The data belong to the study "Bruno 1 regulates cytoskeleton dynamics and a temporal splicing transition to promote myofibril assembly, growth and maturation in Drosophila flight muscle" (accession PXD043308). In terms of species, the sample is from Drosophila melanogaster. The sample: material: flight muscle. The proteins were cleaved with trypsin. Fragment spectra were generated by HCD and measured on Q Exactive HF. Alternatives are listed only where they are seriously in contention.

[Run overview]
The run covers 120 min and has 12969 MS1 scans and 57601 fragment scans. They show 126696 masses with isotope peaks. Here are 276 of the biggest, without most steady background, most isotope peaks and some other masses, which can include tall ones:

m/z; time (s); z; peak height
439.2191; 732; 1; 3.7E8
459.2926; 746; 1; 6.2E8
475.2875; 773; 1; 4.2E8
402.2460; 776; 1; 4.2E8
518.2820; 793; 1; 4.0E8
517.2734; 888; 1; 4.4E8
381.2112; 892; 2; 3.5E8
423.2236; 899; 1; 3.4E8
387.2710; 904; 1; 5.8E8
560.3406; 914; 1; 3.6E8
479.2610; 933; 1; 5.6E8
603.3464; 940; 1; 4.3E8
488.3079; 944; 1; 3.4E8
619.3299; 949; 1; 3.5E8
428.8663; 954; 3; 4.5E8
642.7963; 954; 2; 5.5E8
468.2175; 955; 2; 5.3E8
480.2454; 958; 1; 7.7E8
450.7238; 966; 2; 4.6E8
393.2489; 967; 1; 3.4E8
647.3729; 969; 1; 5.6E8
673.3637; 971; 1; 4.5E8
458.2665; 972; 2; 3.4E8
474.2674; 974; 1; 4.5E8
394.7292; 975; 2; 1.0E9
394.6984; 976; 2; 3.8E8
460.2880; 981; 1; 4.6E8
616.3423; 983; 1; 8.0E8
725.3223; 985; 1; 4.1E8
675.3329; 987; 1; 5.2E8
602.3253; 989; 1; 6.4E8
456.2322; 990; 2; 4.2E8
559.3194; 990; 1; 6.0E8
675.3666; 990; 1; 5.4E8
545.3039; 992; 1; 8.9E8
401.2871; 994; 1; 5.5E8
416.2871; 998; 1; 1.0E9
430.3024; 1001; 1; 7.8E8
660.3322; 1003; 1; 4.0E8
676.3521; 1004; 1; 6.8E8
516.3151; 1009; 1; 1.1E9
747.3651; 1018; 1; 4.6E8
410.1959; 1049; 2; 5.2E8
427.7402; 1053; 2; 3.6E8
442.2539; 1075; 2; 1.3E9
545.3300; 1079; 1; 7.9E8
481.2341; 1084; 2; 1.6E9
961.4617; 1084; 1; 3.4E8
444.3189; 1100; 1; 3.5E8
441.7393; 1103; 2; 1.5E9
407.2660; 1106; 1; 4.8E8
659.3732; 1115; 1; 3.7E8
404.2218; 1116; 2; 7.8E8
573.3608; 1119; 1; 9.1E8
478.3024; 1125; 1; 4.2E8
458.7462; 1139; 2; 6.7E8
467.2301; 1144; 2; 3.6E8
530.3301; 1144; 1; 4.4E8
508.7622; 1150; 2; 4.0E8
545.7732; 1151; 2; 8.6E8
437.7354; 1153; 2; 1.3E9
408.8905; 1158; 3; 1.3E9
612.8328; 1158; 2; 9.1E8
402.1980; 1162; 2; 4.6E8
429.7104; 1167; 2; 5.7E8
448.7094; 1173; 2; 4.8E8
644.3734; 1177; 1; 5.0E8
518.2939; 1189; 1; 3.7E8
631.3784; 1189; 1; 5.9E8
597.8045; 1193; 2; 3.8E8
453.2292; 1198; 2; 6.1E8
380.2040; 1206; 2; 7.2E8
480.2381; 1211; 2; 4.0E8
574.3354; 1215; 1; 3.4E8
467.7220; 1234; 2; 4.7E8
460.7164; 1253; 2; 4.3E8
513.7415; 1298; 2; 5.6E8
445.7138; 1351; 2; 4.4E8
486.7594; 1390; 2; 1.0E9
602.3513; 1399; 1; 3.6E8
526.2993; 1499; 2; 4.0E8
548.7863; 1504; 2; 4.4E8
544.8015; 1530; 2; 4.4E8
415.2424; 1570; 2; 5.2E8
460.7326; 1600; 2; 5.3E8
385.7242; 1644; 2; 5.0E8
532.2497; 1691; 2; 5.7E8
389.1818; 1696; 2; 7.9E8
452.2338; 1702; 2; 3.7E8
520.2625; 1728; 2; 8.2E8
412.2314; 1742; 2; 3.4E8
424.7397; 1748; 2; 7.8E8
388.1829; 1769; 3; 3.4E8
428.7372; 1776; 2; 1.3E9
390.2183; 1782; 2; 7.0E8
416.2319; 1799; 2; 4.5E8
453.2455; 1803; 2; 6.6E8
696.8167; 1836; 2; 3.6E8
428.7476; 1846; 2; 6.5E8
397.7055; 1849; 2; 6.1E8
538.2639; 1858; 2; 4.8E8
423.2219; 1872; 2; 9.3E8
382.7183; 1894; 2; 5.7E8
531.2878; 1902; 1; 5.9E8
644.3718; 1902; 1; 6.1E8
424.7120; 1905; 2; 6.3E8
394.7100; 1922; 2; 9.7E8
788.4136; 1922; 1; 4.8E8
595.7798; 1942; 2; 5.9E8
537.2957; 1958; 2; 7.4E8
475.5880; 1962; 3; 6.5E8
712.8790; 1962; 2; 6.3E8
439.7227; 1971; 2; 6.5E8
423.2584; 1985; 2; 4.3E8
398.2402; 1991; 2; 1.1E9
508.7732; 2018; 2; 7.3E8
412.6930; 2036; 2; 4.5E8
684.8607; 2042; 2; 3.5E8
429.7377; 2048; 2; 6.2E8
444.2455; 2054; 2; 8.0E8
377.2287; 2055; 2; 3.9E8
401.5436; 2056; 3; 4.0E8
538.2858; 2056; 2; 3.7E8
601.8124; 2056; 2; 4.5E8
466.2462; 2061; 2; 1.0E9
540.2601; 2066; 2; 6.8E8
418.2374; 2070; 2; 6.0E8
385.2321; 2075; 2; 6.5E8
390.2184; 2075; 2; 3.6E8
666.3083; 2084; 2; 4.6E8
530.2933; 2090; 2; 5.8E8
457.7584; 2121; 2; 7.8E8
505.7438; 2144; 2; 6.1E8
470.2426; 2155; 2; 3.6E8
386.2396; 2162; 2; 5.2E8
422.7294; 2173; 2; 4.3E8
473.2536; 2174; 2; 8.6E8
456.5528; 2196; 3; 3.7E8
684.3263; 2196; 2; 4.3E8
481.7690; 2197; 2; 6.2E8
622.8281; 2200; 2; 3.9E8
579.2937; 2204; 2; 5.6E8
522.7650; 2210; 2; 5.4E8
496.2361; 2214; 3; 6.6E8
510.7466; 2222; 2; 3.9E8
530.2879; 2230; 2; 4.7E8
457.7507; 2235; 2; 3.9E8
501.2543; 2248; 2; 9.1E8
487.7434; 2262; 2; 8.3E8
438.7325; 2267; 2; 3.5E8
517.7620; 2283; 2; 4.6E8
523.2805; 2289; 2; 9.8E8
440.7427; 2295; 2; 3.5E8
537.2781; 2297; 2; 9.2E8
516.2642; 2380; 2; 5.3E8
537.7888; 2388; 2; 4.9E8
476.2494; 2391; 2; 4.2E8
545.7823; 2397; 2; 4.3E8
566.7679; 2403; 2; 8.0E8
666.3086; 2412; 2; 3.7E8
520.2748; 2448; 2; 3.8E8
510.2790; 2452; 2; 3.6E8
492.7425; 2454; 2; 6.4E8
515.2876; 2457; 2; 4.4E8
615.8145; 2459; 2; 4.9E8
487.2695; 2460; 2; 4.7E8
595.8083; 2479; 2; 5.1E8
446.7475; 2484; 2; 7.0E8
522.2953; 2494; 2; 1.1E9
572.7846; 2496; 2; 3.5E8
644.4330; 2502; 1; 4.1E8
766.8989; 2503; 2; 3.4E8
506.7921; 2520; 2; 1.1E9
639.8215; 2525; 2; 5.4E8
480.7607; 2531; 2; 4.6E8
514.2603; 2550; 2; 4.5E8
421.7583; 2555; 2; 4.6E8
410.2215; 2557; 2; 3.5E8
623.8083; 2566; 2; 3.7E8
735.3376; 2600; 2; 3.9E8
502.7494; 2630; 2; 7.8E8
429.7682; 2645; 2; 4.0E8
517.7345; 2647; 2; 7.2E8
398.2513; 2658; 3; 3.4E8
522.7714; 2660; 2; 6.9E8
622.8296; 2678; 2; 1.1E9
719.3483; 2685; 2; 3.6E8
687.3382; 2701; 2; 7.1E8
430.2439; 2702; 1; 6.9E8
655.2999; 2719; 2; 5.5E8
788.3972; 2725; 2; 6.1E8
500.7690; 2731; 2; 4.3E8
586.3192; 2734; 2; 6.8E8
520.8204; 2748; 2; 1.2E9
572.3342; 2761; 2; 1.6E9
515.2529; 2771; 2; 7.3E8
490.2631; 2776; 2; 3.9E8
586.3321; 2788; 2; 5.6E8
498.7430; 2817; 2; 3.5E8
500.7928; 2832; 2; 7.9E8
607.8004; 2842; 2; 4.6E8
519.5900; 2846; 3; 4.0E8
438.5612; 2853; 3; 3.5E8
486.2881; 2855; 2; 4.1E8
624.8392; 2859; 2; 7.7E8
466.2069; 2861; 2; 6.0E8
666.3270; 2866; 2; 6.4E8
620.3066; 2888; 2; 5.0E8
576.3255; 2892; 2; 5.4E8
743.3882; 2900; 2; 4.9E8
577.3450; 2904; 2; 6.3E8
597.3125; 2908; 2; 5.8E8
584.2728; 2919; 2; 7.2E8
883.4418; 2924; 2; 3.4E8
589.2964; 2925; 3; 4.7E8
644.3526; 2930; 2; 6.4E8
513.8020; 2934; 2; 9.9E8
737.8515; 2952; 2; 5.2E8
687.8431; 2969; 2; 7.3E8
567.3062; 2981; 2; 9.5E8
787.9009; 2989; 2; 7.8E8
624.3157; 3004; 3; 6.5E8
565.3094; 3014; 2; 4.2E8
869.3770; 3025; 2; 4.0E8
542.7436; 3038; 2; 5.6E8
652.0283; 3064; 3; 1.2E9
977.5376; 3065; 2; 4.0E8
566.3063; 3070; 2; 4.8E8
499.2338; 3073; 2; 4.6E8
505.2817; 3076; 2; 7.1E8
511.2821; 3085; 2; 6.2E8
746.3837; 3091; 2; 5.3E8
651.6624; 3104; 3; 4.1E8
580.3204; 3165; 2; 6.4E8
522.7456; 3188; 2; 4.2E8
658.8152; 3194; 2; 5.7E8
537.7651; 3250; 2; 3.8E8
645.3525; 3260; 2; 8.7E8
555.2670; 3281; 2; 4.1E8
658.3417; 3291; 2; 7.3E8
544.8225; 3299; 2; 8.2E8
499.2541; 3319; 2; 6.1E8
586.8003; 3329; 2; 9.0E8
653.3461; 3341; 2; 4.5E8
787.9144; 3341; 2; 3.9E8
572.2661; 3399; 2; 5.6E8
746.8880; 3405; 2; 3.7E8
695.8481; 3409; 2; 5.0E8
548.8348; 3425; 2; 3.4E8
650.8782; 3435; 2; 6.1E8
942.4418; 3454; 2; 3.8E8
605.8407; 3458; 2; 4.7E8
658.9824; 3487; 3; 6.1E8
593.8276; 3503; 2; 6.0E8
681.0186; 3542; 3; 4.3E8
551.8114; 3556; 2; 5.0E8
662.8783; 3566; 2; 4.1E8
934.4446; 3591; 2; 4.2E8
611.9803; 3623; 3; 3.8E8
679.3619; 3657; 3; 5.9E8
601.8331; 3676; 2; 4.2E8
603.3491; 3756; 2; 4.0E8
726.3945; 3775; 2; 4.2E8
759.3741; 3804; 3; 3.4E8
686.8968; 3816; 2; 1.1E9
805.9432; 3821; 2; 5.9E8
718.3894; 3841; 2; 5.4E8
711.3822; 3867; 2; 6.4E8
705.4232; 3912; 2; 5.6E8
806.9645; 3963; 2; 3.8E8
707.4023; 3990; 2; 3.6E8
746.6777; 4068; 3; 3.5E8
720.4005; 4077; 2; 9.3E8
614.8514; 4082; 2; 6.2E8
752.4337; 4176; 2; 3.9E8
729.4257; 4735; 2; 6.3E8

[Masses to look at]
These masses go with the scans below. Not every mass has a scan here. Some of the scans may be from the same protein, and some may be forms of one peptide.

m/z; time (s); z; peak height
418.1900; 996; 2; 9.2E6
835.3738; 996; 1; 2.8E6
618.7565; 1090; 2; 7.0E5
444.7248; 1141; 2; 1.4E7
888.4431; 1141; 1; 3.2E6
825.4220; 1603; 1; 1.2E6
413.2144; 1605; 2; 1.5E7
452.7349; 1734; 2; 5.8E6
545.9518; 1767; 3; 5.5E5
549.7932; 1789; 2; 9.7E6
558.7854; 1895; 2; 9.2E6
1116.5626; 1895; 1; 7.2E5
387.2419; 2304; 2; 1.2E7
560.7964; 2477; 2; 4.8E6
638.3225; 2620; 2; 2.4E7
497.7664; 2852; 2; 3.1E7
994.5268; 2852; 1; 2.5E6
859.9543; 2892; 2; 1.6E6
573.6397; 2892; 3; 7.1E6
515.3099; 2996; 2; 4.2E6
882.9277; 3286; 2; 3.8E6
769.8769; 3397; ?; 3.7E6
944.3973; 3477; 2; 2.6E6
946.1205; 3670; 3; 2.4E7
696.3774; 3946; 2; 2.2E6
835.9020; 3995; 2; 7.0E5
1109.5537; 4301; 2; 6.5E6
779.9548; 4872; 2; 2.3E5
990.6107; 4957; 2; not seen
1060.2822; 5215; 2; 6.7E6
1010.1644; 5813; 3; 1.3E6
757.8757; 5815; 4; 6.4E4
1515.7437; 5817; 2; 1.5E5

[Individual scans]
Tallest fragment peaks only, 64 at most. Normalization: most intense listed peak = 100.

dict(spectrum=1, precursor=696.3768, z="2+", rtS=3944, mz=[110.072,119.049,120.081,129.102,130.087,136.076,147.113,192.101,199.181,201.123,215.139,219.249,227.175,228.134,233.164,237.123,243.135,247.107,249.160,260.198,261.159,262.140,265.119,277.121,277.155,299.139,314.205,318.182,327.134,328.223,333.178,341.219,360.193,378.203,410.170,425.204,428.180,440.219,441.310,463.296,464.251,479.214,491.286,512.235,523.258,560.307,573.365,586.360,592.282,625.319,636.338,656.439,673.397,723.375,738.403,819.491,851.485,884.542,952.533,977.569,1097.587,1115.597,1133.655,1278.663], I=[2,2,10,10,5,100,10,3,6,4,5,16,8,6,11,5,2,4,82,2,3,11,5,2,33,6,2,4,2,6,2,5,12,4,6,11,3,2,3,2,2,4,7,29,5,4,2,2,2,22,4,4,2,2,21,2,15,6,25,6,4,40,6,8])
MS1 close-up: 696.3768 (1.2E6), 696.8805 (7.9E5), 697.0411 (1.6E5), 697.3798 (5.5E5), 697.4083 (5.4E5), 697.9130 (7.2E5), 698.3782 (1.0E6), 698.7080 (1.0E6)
Explained peaks: 147.113 = y1 +K | 262.140 = y2 +D | 425.204 = y3 +Y | 512.235 = y4 +S | 625.319 = y5 +L | 738.403 = y6 +L | 851.485 = y7 +L | 952.533 = y8 +T | 1115.597 = y9 +Y | 1278.663 = y10 +Y | 277.155 = b2 +IY | 440.219 = b3 +Y | 129.102 = y1-H2O | 130.087 = y1-NH3 | 1097.587 = y9-H2O | 523.258 = b4-H2O | 636.338 = b5-H2O | 249.160 = a2 | 199.181 = int(LL-CO) | 201.123 = int(LS) | 215.139 = int(TL) | 227.175 = int(LL) | 237.123 = int(YT-CO) | 247.107 = int(YT-H2O) | 265.119 = int(YT) | 299.139 = int(YY-CO) | 314.205 = int(LLS) | 327.134 = int(YY) | 328.223 = int(TLL) | 360.193 = int(YTL-H2O) | 378.203 = int(YTL) | 410.170 = int(YYT-H2O) | 428.180 = int(YYT) | 441.310 = int(TLLL) | 479.214 = int(LSYD) | 491.286 = int(YTLL) | 136.076 = Y immonium
Likeliest peptide: IYYTLLLSYDK - very strong

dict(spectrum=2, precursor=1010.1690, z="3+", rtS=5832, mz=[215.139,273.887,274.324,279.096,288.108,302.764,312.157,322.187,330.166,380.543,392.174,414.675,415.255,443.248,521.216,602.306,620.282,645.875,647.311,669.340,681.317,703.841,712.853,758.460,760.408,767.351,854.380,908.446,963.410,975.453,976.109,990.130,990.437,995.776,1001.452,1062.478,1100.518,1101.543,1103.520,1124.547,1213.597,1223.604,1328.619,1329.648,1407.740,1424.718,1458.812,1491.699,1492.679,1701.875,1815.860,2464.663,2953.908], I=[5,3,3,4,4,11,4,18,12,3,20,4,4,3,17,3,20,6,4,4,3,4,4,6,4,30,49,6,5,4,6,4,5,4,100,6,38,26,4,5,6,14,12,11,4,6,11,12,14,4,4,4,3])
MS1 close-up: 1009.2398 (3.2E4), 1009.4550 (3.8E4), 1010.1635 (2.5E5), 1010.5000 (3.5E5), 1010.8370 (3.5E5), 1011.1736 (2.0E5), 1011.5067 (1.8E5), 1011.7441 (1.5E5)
Explained peaks: 392.174 = y3 +C(cam)GR | 521.216 = y4 +E | 620.282 = y5 +V | 767.351 = y6 +F | 854.380 = y7 +S | 1001.452 = y8 +F | 1100.518 = y9 +V | 1213.597 = y10 +L | 1328.619 = y11 +D | 1491.699 = y12 +Y | 215.139 = b2 +LT | 330.166 = b3 +D | 443.248 = b4 +L | 1124.547 = b11 | 1223.604 = b12 +V | 669.340 = b13++ +N | 1424.718 = b14 +S | 712.853 = b14++ | 1815.860 = b17 +LYD | 908.446 = b17++ | 312.157 = b3-H2O | 703.841 = b14-H2O++ | 415.255 = a4 | 279.096 = int(YD)
Likeliest peptide: LTDLSTGIHGEVNSLYDLVFSFVEC(cam)GR - strong

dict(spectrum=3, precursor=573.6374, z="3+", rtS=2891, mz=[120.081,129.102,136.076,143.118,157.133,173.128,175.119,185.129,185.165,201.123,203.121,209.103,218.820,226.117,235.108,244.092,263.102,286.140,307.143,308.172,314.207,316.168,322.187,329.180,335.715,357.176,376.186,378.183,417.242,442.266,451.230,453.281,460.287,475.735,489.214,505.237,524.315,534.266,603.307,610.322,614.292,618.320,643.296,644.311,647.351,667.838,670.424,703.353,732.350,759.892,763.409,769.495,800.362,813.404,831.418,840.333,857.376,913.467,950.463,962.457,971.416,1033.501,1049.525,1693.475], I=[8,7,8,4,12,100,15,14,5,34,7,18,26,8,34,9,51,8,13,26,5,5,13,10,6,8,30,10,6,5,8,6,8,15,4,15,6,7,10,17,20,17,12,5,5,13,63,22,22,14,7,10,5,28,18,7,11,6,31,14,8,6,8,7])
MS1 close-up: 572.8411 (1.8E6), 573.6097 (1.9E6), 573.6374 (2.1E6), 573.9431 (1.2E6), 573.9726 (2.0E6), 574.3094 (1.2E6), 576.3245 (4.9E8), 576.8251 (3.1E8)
Explained peaks: 307.143 = y2 +C(cam)K | 378.183 = y3 +A | 643.296 = y5 +HQ | 813.404 = y7 +GI | 950.463 = y8 +H | 475.735 = y8++ | 1049.525 = y9 +V | 610.322 = y11++ +GL | 667.838 = y12++ +D | 703.353 = y13++ +A | 759.892 = y14++ +I | 201.123 = b2 +SL | 314.207 = b3 +I | 129.102 = y1-H2O | 489.214 = y4-NH3 | 173.128 = a2 | 244.092 = int(ADG) | 286.140 = int(DGL) | 308.172 = int(HGI) | 357.176 = int(IADG)
Likeliest peptide: SLIADGLVHGIHQAC(cam)K - very strong
Looks chimeric with: LAMVEADLER/2 at m/z 573.80, with 175.119 = y1 | 185.129 = b2 | 316.168 = b3 | 417.242 = y3 | 603.307 = y5 | 732.350 = y6 | 831.418 = y7 | 962.457 = y8 | 1033.501 = y9

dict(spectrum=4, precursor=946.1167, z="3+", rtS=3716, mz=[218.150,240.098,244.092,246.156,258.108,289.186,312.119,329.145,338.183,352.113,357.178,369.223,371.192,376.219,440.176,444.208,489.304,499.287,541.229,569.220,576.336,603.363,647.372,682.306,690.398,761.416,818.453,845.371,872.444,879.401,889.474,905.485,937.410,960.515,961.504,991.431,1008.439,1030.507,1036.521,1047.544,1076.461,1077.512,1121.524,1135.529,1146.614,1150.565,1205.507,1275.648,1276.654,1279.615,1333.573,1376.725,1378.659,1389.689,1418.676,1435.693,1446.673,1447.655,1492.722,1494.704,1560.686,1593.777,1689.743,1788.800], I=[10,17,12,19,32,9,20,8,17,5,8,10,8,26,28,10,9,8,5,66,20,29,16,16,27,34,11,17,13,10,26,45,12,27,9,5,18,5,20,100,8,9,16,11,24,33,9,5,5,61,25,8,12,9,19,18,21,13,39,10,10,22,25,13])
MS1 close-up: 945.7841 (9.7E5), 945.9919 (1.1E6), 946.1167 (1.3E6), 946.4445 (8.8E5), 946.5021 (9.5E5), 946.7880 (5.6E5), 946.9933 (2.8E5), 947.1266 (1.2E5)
Explained peaks: -
Likeliest peptide: unassigned

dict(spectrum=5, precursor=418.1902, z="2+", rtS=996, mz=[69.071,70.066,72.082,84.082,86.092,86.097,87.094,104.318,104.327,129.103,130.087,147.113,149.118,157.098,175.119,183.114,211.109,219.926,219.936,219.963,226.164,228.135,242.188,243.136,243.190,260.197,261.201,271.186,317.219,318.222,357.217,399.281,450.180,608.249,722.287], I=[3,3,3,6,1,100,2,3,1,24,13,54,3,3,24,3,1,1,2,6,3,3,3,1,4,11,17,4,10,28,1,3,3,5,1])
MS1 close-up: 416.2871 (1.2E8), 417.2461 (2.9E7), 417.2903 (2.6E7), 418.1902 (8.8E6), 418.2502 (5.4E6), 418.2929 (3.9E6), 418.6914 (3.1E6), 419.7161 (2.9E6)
Explained peaks: 175.119 = y1 +R | 450.180 = y3 +C(cam)D | 608.249 = y5 +SA | 722.287 = y6 +N | 228.135 = b2 +IN | 211.109 = b2-NH3 | 86.097 = L/I immonium
Likeliest peptide: INSAC(cam)DR - strong

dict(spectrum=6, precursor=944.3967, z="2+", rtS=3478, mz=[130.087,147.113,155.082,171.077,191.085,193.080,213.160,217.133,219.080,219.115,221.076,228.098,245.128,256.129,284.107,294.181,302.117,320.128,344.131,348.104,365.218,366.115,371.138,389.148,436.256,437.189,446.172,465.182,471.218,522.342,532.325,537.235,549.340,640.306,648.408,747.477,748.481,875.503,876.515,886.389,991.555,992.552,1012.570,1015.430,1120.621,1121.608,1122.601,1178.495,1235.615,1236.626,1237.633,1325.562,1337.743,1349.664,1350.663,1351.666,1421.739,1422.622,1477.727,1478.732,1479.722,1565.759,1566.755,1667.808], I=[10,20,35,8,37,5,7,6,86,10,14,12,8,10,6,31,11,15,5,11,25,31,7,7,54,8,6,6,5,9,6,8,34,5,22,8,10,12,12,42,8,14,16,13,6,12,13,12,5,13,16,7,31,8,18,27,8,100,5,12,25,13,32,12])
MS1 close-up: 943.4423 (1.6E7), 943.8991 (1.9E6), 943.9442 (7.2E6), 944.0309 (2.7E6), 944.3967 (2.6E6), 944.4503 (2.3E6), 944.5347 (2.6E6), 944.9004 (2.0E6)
Explained peaks: -
Likeliest peptide: none found

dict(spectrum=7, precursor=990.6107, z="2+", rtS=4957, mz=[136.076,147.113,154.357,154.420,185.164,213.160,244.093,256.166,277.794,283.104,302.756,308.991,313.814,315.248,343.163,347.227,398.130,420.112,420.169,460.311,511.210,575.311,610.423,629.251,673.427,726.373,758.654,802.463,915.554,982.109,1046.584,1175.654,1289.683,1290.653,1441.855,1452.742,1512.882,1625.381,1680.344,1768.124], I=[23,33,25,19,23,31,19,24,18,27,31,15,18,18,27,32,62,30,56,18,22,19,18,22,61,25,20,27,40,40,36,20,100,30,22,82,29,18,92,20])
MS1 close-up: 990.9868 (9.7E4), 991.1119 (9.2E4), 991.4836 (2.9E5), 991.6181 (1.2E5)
Explained peaks: -
Likeliest peptide: no reliable match
Part of the spectrum fits: EGNDLYNEMIEGGVISLK/2 at m/z 990.99, with 147.113 = y1 | 347.227 = y3 | 460.311 = y4 | 673.427 = y7 | 802.463 = y8 | 915.554 = y9 | 1046.584 = y10 | 1289.683 = y12 | 1452.742 = y13

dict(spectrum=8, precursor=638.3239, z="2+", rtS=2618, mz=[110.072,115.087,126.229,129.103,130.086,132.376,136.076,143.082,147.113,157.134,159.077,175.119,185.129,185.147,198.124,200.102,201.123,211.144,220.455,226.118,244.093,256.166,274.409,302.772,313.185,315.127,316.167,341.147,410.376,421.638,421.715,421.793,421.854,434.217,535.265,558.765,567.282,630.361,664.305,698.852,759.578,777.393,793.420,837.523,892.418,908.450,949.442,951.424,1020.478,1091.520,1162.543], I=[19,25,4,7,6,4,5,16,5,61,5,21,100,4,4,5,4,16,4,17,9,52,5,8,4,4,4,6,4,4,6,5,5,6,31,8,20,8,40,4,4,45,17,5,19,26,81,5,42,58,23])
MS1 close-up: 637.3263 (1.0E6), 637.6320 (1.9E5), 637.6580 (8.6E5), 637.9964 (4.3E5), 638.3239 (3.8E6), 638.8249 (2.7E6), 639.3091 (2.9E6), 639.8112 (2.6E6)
Explained peaks: 175.119 = y1 +R | 434.217 = y3 +MQ | 535.265 = y4 +T | 664.305 = y5 +E | 777.393 = y6 +L | 892.418 = y7 +D | 949.442 = y8 +G | 1020.478 = y9 +A | 1091.520 = y10 +A | 1162.543 = y11 +A | 185.129 = b2 +IA | 256.166 = b3 +A | 157.134 = a2 | 115.087 = int(AA-CO) | 143.082 = int(AA) | 200.102 = int(AAG) | 244.093 = int(AGD)
Likeliest peptide: IAAAGDLETMQR - very strong

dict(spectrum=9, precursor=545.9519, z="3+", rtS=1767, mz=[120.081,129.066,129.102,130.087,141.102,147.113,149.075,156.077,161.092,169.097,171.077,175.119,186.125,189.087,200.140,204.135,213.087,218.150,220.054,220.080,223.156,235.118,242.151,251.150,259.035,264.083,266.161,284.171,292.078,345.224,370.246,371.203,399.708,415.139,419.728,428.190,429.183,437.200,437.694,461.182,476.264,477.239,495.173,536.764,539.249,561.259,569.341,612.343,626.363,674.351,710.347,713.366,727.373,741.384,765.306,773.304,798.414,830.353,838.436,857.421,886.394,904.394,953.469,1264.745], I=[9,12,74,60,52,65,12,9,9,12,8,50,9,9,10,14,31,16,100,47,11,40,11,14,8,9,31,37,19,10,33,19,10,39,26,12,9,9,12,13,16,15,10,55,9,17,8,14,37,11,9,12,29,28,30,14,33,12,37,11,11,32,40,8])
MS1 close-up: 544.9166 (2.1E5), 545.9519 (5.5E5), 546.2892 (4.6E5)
Explained peaks: 147.113 = y1 +K | 284.171 = y2 +H | 371.203 = y3 +S | 626.363 = y6 +AAI | 741.384 = y7 +D | 838.436 = y8 +P | 419.728 = y8++ | 953.469 = y9 +D | 477.239 = y9++ | 370.246 = b3 +K(cam)AI | 569.341 = b5 +QA | 798.414 = b7 +ND | 399.708 = b7++ | 129.102 = y1-H2O | 130.087 = y1-NH3 | 266.161 = y2-H2O | 561.259 = y11-NH3++
Likeliest peptide: K(cam)AIQANDPDAAISHK - weak / (cam)-KAIQANDPDAAISHK - very weak

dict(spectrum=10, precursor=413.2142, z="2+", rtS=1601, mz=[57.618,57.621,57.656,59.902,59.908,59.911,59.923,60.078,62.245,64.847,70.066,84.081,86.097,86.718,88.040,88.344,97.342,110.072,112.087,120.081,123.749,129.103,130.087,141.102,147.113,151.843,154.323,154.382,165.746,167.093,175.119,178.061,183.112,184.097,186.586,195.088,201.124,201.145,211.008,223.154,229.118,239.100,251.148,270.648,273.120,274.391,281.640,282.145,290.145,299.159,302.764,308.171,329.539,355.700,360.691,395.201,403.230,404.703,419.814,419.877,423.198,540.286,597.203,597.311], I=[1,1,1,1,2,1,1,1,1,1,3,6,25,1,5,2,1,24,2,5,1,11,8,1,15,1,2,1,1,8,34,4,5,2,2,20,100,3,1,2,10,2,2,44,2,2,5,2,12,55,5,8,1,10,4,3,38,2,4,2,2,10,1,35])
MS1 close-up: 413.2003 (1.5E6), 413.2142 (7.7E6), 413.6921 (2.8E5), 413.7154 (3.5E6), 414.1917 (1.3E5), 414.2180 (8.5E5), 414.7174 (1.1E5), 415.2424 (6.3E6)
Explained peaks: 175.119 = y1 +R | 290.145 = y2 +D | 403.230 = y3 +I | 540.286 = y4 +H | 270.648 = y4++ | 597.311 = y5 +G | 299.159 = y5++ | 355.700 = y6++ +L | 229.118 = b2 +DL | 423.198 = b4 +GH | 273.120 = y2-NH3 | 88.040 = a1 | 201.124 = a2 | 395.201 = a4 | 404.703 = p-NH3++ | 167.093 = int(GH-CO) | 195.088 = int(GH) | 223.154 = int(HI-CO) | 251.148 = int(HI) | 308.171 = int(LGH) | 86.097 = L/I immonium | 110.072 = H immonium | 112.087 = R-NH3 immonium
Likeliest peptide: DLGHIDR - very strong

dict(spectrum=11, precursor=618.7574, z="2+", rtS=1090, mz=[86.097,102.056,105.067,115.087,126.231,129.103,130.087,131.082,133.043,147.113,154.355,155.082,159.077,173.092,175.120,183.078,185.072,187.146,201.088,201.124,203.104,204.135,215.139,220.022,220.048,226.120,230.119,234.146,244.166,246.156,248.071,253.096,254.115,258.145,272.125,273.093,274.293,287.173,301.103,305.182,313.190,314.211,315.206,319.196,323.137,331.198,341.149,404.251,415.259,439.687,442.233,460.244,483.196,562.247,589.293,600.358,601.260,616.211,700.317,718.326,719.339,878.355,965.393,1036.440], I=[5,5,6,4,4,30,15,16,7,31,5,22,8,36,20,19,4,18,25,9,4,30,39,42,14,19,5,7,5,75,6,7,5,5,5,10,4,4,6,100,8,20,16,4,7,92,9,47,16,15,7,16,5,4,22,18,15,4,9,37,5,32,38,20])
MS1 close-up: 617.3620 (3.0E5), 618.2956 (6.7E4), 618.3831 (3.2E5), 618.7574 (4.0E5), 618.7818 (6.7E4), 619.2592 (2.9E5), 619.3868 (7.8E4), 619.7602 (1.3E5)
Explained peaks: 147.113 = y1 +K | 234.146 = y2 +S | 331.198 = y3 +P | 460.244 = y4 +E | 589.293 = y5 +E | 718.326 = y6 +E | 878.355 = y7 +C(cam) | 439.687 = y7++ | 965.393 = y8 +S | 483.196 = y8++ | 1036.440 = y9 +A | 201.088 = b2 +EA | 272.125 = b3 +A | 129.103 = y1-H2O | 130.087 = y1-NH3 | 313.190 = y3-H2O | 442.233 = y4-H2O | 700.317 = y6-H2O | 183.078 = b2-H2O | 254.115 = b3-H2O | 341.149 = b4-H2O | 102.056 = a1 | 173.092 = a2 | 131.082 = int(AS-CO) | 159.077 = int(AS) | 248.071 = int(SC(cam)) | 133.043 = C(cam) immonium
Likeliest peptide: EAASC(cam)EEEPSK - very strong

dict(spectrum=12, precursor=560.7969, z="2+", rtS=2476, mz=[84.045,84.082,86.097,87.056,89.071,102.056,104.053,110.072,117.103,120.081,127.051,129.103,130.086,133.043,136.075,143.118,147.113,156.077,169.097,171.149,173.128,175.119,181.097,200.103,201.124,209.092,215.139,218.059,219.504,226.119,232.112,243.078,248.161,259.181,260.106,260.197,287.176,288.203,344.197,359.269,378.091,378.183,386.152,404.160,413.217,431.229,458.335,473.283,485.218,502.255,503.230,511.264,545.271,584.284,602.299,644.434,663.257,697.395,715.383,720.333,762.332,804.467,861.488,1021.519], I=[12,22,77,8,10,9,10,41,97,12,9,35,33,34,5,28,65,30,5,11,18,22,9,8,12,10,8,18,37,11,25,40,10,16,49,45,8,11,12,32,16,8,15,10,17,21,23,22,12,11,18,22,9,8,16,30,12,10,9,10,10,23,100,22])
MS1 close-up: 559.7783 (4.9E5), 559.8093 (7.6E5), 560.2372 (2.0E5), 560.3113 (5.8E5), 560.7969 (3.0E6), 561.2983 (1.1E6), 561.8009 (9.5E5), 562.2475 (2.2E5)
Explained peaks: 147.113 = y1 +K | 260.197 = y2 +I | 359.269 = y3 +V | 458.335 = y4 +V | 644.434 = y6 +SV | 804.467 = y7 +C(cam) | 861.488 = y8 +G | 1021.519 = y9 +C(cam) | 511.264 = y9++ | 260.106 = b2 +VC(cam) | 663.257 = b6 | 762.332 = b7 +V | 129.103 = y1-H2O | 130.086 = y1-NH3 | 502.255 = y9-H2O++ | 232.112 = a2 | 218.059 = int(C(cam)G) | 378.091 = int(C(cam)GC(cam)) | 404.160 = int(GC(cam)SV) | 84.082 = K-NH3 immonium | 86.097 = L/I immonium | 133.043 = C(cam) immonium
Likeliest peptide: VC(cam)GC(cam)SVVVIK - very strong

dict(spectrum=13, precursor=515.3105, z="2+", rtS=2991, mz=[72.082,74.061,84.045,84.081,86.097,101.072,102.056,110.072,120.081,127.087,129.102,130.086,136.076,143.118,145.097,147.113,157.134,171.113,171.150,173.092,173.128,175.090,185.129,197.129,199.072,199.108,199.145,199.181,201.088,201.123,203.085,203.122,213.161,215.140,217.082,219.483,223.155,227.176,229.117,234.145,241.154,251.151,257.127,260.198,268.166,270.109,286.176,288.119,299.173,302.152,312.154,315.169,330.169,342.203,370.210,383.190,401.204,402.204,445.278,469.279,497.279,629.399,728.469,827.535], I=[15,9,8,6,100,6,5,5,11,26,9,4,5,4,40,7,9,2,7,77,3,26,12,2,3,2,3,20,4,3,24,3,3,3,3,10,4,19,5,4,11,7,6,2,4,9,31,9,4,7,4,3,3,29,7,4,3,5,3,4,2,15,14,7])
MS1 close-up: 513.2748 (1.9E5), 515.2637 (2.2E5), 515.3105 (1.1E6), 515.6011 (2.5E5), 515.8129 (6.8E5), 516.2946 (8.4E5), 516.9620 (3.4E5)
Explained peaks: 147.113 = y1 +K | 260.198 = y2 +I | 445.278 = y4 +NA | 629.399 = y6 +LA | 728.469 = y7 +V | 827.535 = y8 +V | 203.085 = b2 +AM | 302.152 = b3 +V | 129.102 = y1-H2O | 130.086 = y1-NH3 | 175.090 = a2 | 257.127 = int(ANA) | 299.173 = int(LAN) | 370.210 = int(LANA) | 72.082 = V immonium | 84.081 = K-NH3 immonium | 86.097 = L/I immonium
Likeliest peptide: AMVVLANAIK - very strong

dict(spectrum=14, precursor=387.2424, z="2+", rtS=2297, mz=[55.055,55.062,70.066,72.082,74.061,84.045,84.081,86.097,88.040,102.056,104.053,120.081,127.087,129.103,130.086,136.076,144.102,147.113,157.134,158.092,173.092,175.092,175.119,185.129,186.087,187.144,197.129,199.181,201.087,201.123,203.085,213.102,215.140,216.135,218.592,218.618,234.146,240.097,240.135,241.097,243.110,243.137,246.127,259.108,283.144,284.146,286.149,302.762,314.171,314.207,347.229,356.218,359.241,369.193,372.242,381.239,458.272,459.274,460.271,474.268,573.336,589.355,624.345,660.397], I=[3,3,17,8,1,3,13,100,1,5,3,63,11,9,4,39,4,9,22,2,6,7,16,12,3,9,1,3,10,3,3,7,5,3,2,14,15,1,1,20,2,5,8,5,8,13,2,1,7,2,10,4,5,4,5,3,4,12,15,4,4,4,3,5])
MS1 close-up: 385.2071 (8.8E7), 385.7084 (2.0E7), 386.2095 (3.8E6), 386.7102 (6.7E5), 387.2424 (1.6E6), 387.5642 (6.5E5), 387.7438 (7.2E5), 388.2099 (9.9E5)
Explained peaks: 147.113 = y1 +K | 234.146 = y2 +S | 347.229 = y3 +L | 589.355 = y5 +EI | 660.397 = y6 +A | 185.129 = b2 +LA | 314.171 = b3 +E | 129.103 = y1-H2O | 130.086 = y1-NH3 | 216.135 = y2-H2O | 157.134 = a2 | 314.207 = int(ILS) | 356.218 = int(EIL) | 84.045 = E-H2O immonium | 84.081 = K-NH3 immonium | 86.097 = L/I immonium | 102.056 = E immonium
Likeliest peptide: LAEILSK - moderate / LAELISK - very weak

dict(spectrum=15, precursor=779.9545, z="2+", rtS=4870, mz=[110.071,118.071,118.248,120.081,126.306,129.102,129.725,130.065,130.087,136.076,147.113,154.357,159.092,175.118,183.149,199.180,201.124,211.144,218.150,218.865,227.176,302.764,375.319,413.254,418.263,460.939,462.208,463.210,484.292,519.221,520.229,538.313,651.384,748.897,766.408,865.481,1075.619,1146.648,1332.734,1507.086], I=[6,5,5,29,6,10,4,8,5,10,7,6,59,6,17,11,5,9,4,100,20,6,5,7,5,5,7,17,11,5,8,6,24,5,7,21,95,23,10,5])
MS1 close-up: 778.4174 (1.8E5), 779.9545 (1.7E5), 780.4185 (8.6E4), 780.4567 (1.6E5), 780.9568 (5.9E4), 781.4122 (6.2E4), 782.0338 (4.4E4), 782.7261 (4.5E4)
Explained peaks: 175.118 = y1 +R | 651.384 = y5 | 766.408 = y6 +D | 865.481 = y7 +V | 1075.619 = y9 +PI | 538.313 = y9++ | 1146.648 = y10 +A | 1332.734 = y11 +W | 227.176 = b2 +LL | 413.254 = b3 +W | 484.292 = b4 +A | 199.180 = a2 | 183.149 = int(PI-CO) | 201.124 = int(SL) | 211.144 = int(PI) | 136.076 = Y immonium | 159.092 = W immonium
Likeliest peptide: LLWAPIVDSLYIR - very strong

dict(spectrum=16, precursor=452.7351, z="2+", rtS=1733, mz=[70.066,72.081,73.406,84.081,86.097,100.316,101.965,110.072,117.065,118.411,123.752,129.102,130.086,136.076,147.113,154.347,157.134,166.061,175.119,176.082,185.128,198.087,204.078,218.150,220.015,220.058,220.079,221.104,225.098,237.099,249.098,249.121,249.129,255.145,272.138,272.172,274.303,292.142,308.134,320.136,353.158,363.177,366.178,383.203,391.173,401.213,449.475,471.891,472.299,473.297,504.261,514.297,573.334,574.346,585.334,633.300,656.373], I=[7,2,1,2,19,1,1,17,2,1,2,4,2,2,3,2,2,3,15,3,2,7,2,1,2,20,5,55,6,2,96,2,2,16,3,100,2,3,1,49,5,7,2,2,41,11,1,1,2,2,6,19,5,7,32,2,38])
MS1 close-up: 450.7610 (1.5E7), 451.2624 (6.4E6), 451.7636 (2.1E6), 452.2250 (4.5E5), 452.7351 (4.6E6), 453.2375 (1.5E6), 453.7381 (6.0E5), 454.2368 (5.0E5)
Explained peaks: -
Likeliest peptide: no peptide assigned

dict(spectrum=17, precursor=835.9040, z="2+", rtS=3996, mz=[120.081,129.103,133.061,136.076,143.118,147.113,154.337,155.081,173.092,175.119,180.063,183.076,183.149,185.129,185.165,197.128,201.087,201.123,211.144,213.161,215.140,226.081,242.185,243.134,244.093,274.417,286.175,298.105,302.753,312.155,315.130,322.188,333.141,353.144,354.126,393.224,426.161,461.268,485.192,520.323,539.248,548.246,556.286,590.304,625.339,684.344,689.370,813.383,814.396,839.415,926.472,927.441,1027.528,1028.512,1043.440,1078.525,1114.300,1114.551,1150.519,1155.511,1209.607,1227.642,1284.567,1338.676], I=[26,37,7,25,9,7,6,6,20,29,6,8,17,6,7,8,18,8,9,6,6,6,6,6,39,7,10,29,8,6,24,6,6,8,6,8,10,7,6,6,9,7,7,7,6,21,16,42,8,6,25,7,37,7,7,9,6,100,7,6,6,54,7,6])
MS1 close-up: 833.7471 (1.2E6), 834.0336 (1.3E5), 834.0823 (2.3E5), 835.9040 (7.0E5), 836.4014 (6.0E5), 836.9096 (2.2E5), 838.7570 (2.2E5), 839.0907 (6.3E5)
Explained peaks: 175.119 = y1 +R | 322.188 = y2 +F | 393.224 = y3 +A | 556.286 = y4 +Y | 684.344 = y5 +Q | 813.383 = y6 +E | 926.472 = y7 +L | 1027.528 = y8 +T | 1114.551 = y9 +S | 1227.642 = y10 +L | 201.087 = b2 +EA | 1338.676 = y11-NH3 | 183.076 = b2-H2O | 298.105 = b3-H2O | 426.161 = b4-H2O | 539.248 = b5-H2O | 173.092 = a2 | 197.128 = int(TL-H2O) | 201.123 = int(LS) | 215.140 = int(TL) | 243.134 = int(LE) | 244.093 = int(DQ) | 315.130 = int(ADQ) | 120.081 = F immonium | 136.076 = Y immonium
Likeliest peptide: EADQLSTLEQYAFR - very strong

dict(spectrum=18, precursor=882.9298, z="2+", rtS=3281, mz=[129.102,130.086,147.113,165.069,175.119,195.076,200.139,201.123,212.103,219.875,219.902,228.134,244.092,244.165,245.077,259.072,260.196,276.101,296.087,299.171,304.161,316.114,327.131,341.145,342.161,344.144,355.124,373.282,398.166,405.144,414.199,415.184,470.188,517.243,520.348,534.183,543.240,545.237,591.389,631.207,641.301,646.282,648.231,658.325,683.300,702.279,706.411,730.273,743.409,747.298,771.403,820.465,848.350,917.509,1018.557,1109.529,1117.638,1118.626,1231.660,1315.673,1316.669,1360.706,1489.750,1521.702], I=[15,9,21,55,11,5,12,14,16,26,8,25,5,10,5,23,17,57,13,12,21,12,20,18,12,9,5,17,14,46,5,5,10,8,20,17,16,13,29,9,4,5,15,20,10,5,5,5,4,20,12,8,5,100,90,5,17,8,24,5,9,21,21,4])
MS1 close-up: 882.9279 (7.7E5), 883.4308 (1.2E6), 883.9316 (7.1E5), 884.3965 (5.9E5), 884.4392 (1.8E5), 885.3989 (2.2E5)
Explained peaks: 147.113 = y1 +K | 260.196 = y2 +L | 373.282 = y3 +L | 520.348 = y4 +F | 591.389 = y5 +A | 706.411 = y6 +D | 820.465 = y7 +N | 917.509 = y8 +P | 1018.557 = y9 +T | 1117.638 = y10 +V | 1231.660 = y11 +N | 1360.706 = y12 +E | 1489.750 = y13 +E | 276.101 = b2 +M(ox)Q | 405.144 = b3 +E | 534.183 = b4 +E | 648.231 = b5 +N | 747.298 = b6 +V | 848.350 = b7 +T | 129.102 = y1-H2O | 130.086 = y1-NH3 | 212.103 = b2-CH4SO | 259.072 = b2-NH3 | 341.145 = b3-CH4SO | 470.188 = b4-CH4SO | 631.207 = b5-NH3 | 683.300 = b6-CH4SO | 730.273 = b6-NH3 | 201.123 = int(VT) | 244.092 = int(EN) | 327.131 = int(PND) | 398.166 = int(PNDA) | 545.237 = int(PNDAF)
Likeliest peptide: M(ox)QEENVTPNDAFLLK - very strong

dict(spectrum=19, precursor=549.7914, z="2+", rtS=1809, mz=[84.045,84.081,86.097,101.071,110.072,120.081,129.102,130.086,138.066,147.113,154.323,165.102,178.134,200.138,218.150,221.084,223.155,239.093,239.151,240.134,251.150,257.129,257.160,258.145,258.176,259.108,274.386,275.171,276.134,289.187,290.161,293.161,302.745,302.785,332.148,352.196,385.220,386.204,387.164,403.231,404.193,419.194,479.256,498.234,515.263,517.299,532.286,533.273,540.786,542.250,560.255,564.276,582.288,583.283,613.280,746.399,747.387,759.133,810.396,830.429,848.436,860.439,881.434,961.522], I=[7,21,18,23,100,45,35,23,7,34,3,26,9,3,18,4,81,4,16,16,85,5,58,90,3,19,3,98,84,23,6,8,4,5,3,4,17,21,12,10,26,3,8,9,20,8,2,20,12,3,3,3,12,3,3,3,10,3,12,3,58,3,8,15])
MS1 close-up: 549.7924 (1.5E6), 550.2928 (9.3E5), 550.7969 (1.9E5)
Explained peaks: 147.113 = y1 +K | 218.150 = y2 +A | 289.187 = y3 +A | 517.299 = y5 +ID | 747.387 = y7 +TE | 848.436 = y8 +T | 961.522 = y9 +L | 251.150 = b2 +HL | 352.196 = b3 +T | 582.288 = b5 +TE | 810.396 = b7 +ID | 881.434 = b8 +A | 129.102 = y1-H2O | 130.086 = y1-NH3 | 200.138 = y2-H2O | 386.204 = y4-H2O | 830.429 = y8-H2O | 564.276 = b5-H2O | 223.155 = a2 | 540.786 = p-H2O++ | 332.148 = int(TTE) | 84.045 = E-H2O immonium | 84.081 = K-NH3 immonium | 86.097 = L/I immonium | 110.072 = H immonium
Likeliest peptide: HLTTEIDAAK - very strong

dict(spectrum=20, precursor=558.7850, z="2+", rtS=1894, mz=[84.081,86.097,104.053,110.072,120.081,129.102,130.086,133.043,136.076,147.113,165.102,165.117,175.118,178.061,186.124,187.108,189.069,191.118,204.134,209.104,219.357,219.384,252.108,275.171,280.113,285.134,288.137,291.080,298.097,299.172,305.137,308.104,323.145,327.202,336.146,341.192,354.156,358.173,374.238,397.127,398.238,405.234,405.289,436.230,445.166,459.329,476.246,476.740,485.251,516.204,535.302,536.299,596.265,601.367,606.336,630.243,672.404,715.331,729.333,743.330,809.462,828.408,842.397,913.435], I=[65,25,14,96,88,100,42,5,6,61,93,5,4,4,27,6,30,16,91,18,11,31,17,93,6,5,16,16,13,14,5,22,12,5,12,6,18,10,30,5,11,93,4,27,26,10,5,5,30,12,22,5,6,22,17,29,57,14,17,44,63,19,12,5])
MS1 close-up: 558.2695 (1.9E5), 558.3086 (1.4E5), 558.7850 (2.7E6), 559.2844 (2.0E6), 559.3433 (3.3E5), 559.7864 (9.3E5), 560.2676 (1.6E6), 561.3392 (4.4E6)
Explained peaks: 147.113 = y1 +K | 204.134 = y2 +G | 275.171 = y3 +A | 374.238 = y4 +V | 601.367 = y6 +NI | 672.404 = y7 +A | 809.462 = y8 +H | 405.234 = y8++ | 485.251 = y9++ +C(cam) | 308.104 = b2 +FC(cam) | 445.166 = b3 +H | 516.204 = b4 +A | 630.243 = b5 +N | 743.330 = b6 +I | 842.397 = b7 +V | 913.435 = b8 +A | 129.102 = y1-H2O | 130.086 = y1-NH3 | 186.124 = y2-H2O | 187.108 = y2-NH3 | 476.740 = y9-NH3++ | 280.113 = a2 | 715.331 = a6 | 209.104 = int(HA) | 298.097 = int(C(cam)H) | 299.172 = int(ANI) | 323.145 = int(HAN) | 327.202 = int(NIV) | 398.238 = int(ANIV) | 436.230 = int(HANI) | 84.081 = K-NH3 immonium | 86.097 = L/I immonium | 110.072 = H immonium | 120.081 = F immonium | 133.043 = C(cam) immonium
Likeliest peptide: FC(cam)HANIVAGK - very strong

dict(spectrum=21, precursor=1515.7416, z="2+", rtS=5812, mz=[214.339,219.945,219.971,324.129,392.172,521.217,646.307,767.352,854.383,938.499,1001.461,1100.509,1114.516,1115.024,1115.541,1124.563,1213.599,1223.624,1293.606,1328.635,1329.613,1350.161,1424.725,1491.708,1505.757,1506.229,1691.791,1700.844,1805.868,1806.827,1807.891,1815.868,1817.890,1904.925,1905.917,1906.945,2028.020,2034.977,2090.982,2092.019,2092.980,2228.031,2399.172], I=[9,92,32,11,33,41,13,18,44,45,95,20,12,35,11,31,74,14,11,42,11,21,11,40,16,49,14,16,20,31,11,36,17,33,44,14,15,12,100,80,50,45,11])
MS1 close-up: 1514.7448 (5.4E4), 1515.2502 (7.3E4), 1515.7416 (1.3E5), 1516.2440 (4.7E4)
Explained peaks: 392.172 = y3 +C(cam)GR | 521.217 = y4 +E | 767.352 = y6 +FV | 854.383 = y7 +S | 1001.461 = y8 +F | 1100.509 = y9 +V | 1213.599 = y10 +L | 1328.635 = y11 +D | 1491.708 = y12 +Y | 1691.791 = y14 +SL | 1805.868 = y15 +N | 1904.925 = y16 +V | 2090.982 = y18 +GE | 2228.031 = y19 +H | 1114.516 = y19++ | 1293.606 = y23++ | 1350.161 = y24++ +L | 938.499 = b9 | 1124.563 = b11 +GE | 1223.624 = b12 +V | 1424.725 = b14 +NS | 1700.844 = b16 +LY | 1815.868 = b17 +D | 2028.020 = b19 +LV | 1505.757 = p-H2O++ | 1506.229 = p-NH3++ | 324.129 = int(HGE) | 1115.024 = y19++ isotope | 1905.917 = y16 isotope
Likeliest peptide: LTDLSTGIHGEVNSLYDLVFSFVEC(cam)GR selected as M+2 - very strong

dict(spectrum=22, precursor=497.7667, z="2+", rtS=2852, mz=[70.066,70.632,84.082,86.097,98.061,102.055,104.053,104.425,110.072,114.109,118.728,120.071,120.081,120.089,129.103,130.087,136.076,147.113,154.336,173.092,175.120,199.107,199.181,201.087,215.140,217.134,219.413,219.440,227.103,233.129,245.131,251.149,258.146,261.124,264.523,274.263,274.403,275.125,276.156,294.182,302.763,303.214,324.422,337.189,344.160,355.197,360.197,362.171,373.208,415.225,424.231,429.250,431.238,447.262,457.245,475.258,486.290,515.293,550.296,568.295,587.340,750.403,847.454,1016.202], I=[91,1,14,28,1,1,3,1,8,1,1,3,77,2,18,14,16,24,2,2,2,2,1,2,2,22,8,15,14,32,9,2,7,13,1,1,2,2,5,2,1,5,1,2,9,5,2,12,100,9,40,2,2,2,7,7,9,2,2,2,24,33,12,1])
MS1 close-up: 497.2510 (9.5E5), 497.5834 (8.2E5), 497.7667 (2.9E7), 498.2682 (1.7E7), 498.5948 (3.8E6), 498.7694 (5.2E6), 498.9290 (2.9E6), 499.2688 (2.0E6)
Explained peaks: 147.113 = y1 +K | 276.156 = y2 +E | 373.208 = y3 +P | 486.290 = y4 +I | 587.340 = y5 +T | 750.403 = y6 +Y | 847.454 = y7 +P | 424.231 = y7++ | 245.131 = b2 +FP | 129.103 = y1-H2O | 130.087 = y1-NH3 | 258.146 = y2-H2O | 355.197 = y3-H2O | 415.225 = y7-H2O++ | 217.134 = a2 | 199.107 = int(PE-CO) | 215.140 = int(TI) | 227.103 = int(PE) | 233.129 = int(PY-CO) | 261.124 = int(PY) | 344.160 = int(PYT-H2O) | 362.171 = int(PYT) | 475.258 = int(PYTI) | 70.066 = P immonium | 84.082 = K-NH3 immonium | 86.097 = L/I immonium | 102.055 = E immonium | 120.081 = F immonium | 136.076 = Y immonium
Likeliest peptide: FPYTIPEK - very strong

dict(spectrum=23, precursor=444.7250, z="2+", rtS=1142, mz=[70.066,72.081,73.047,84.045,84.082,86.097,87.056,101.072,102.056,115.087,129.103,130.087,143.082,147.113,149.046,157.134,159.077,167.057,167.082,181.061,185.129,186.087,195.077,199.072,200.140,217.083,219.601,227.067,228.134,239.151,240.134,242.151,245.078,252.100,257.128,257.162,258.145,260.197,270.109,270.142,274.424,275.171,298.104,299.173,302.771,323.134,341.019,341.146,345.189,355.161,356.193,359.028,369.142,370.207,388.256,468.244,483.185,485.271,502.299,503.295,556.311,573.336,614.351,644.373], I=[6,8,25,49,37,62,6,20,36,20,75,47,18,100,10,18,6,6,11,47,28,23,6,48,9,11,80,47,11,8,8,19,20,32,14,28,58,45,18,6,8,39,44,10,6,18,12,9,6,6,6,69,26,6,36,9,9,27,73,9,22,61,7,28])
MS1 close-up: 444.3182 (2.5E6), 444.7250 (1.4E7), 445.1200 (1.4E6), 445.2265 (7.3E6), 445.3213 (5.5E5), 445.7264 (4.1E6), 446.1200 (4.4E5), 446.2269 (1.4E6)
Explained peaks: 147.113 = y1 +K | 275.171 = y2 +Q | 388.256 = y3 +L | 502.299 = y4 +N | 573.336 = y5 +A | 644.373 = y6 +A | 245.078 = b2 +ED | 129.103 = y1-H2O | 130.087 = y1-NH3 | 257.162 = y2-H2O | 258.145 = y2-NH3 | 485.271 = y4-NH3 | 556.311 = y5-NH3 | 227.067 = b2-H2O | 298.104 = b3-H2O | 369.142 = b4-H2O | 483.185 = b5-H2O | 102.056 = a1 | 217.083 = a2 | 115.087 = int(AA-CO) | 143.082 = int(AA) | 186.087 = int(AN) | 200.140 = int(NL-CO) | 228.134 = int(NL) | 242.151 = int(LQ) | 299.173 = int(ANL) | 356.193 = int(NLQ) | 370.207 = int(AANL) | 84.045 = E-H2O immonium | 84.082 = K-NH3 immonium | 86.097 = L/I immonium | 87.056 = N immonium | 101.072 = Q immonium
Likeliest peptide: EDAANLQK - very strong

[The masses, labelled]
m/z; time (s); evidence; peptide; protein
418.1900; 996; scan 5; INSAC(cam)DR; bsf
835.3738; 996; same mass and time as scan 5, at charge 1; INSAC(cam)DR; bsf
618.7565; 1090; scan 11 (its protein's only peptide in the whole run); EAASC(cam)EEEPSK; a variant or close relative of LD45254p (Q9V9U3) (rests on one peptide)
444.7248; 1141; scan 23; EDAANLQK; bsf
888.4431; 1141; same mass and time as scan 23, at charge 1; EDAANLQK; bsf
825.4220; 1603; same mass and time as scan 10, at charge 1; DLGHIDR; bsf
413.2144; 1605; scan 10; DLGHIDR; bsf
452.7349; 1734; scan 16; no label; -
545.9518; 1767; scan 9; K(cam)AIQANDPDAAISHK (uncertain); bsf, if the peptide is right
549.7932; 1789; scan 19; HLTTEIDAAK; bsf
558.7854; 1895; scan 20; FC(cam)HANIVAGK; bsf
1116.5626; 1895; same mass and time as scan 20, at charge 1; FC(cam)HANIVAGK; bsf
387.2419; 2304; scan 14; LAEILSK (I or L uncertain); bsf
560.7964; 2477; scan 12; VC(cam)GC(cam)SVVVIK; RpS12
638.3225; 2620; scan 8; IAAAGDLETMQR; bsf
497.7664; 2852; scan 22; FPYTIPEK; bsf
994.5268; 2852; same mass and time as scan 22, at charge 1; FPYTIPEK; bsf
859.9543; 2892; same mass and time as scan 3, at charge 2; SLIADGLVHGIHQAC(cam)K; RpS12
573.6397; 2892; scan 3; SLIADGLVHGIHQAC(cam)K; RpS12
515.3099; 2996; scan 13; AMVVLANAIK; bsf
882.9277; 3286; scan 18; M(ox)QEENVTPNDAFLLK; bsf
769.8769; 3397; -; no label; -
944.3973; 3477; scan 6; no label; -
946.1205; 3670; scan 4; no label; -
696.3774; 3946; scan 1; IYYTLLLSYDK; bsf
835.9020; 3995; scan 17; EADQLSTLEQYAFR; CCT5
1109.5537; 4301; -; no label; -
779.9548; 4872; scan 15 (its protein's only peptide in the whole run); LLWAPIVDSLYIR; Uncharacterized protein, isoform C (A0A4D6K3L8) (rests on one peptide)
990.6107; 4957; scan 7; no label; -
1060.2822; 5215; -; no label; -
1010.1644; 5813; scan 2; LTDLSTGIHGEVNSLYDLVFSFVEC(cam)GR; bsf
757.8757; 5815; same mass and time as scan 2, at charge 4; LTDLSTGIHGEVNSLYDLVFSFVEC(cam)GR; bsf
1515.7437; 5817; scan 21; LTDLSTGIHGEVNSLYDLVFSFVEC(cam)GR selected as M+2; bsf

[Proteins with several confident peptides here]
- Scans 1, 2, 5, 8, 10, 13, 14, 18, 19, 20, 21, 22 and 23: 12 peptides of Leucine-rich PPR motif-containing protein, mitochondrial (bsf, Q9VJ86). These scans cover residues 872-906, 926-932, 951-957, 960-970, 984-1005, 1147-1158, 1177-1186, 1193-1202, 1334-1343 and 1369-1376 of its 1412 residues. Scan 9 may belong here too.
- Scans 3 and 12: 2 peptides of Small ribosomal subunit protein eS12 (RpS12, P80455). These scans cover residues 32-47 and 110-119 of its 139 residues.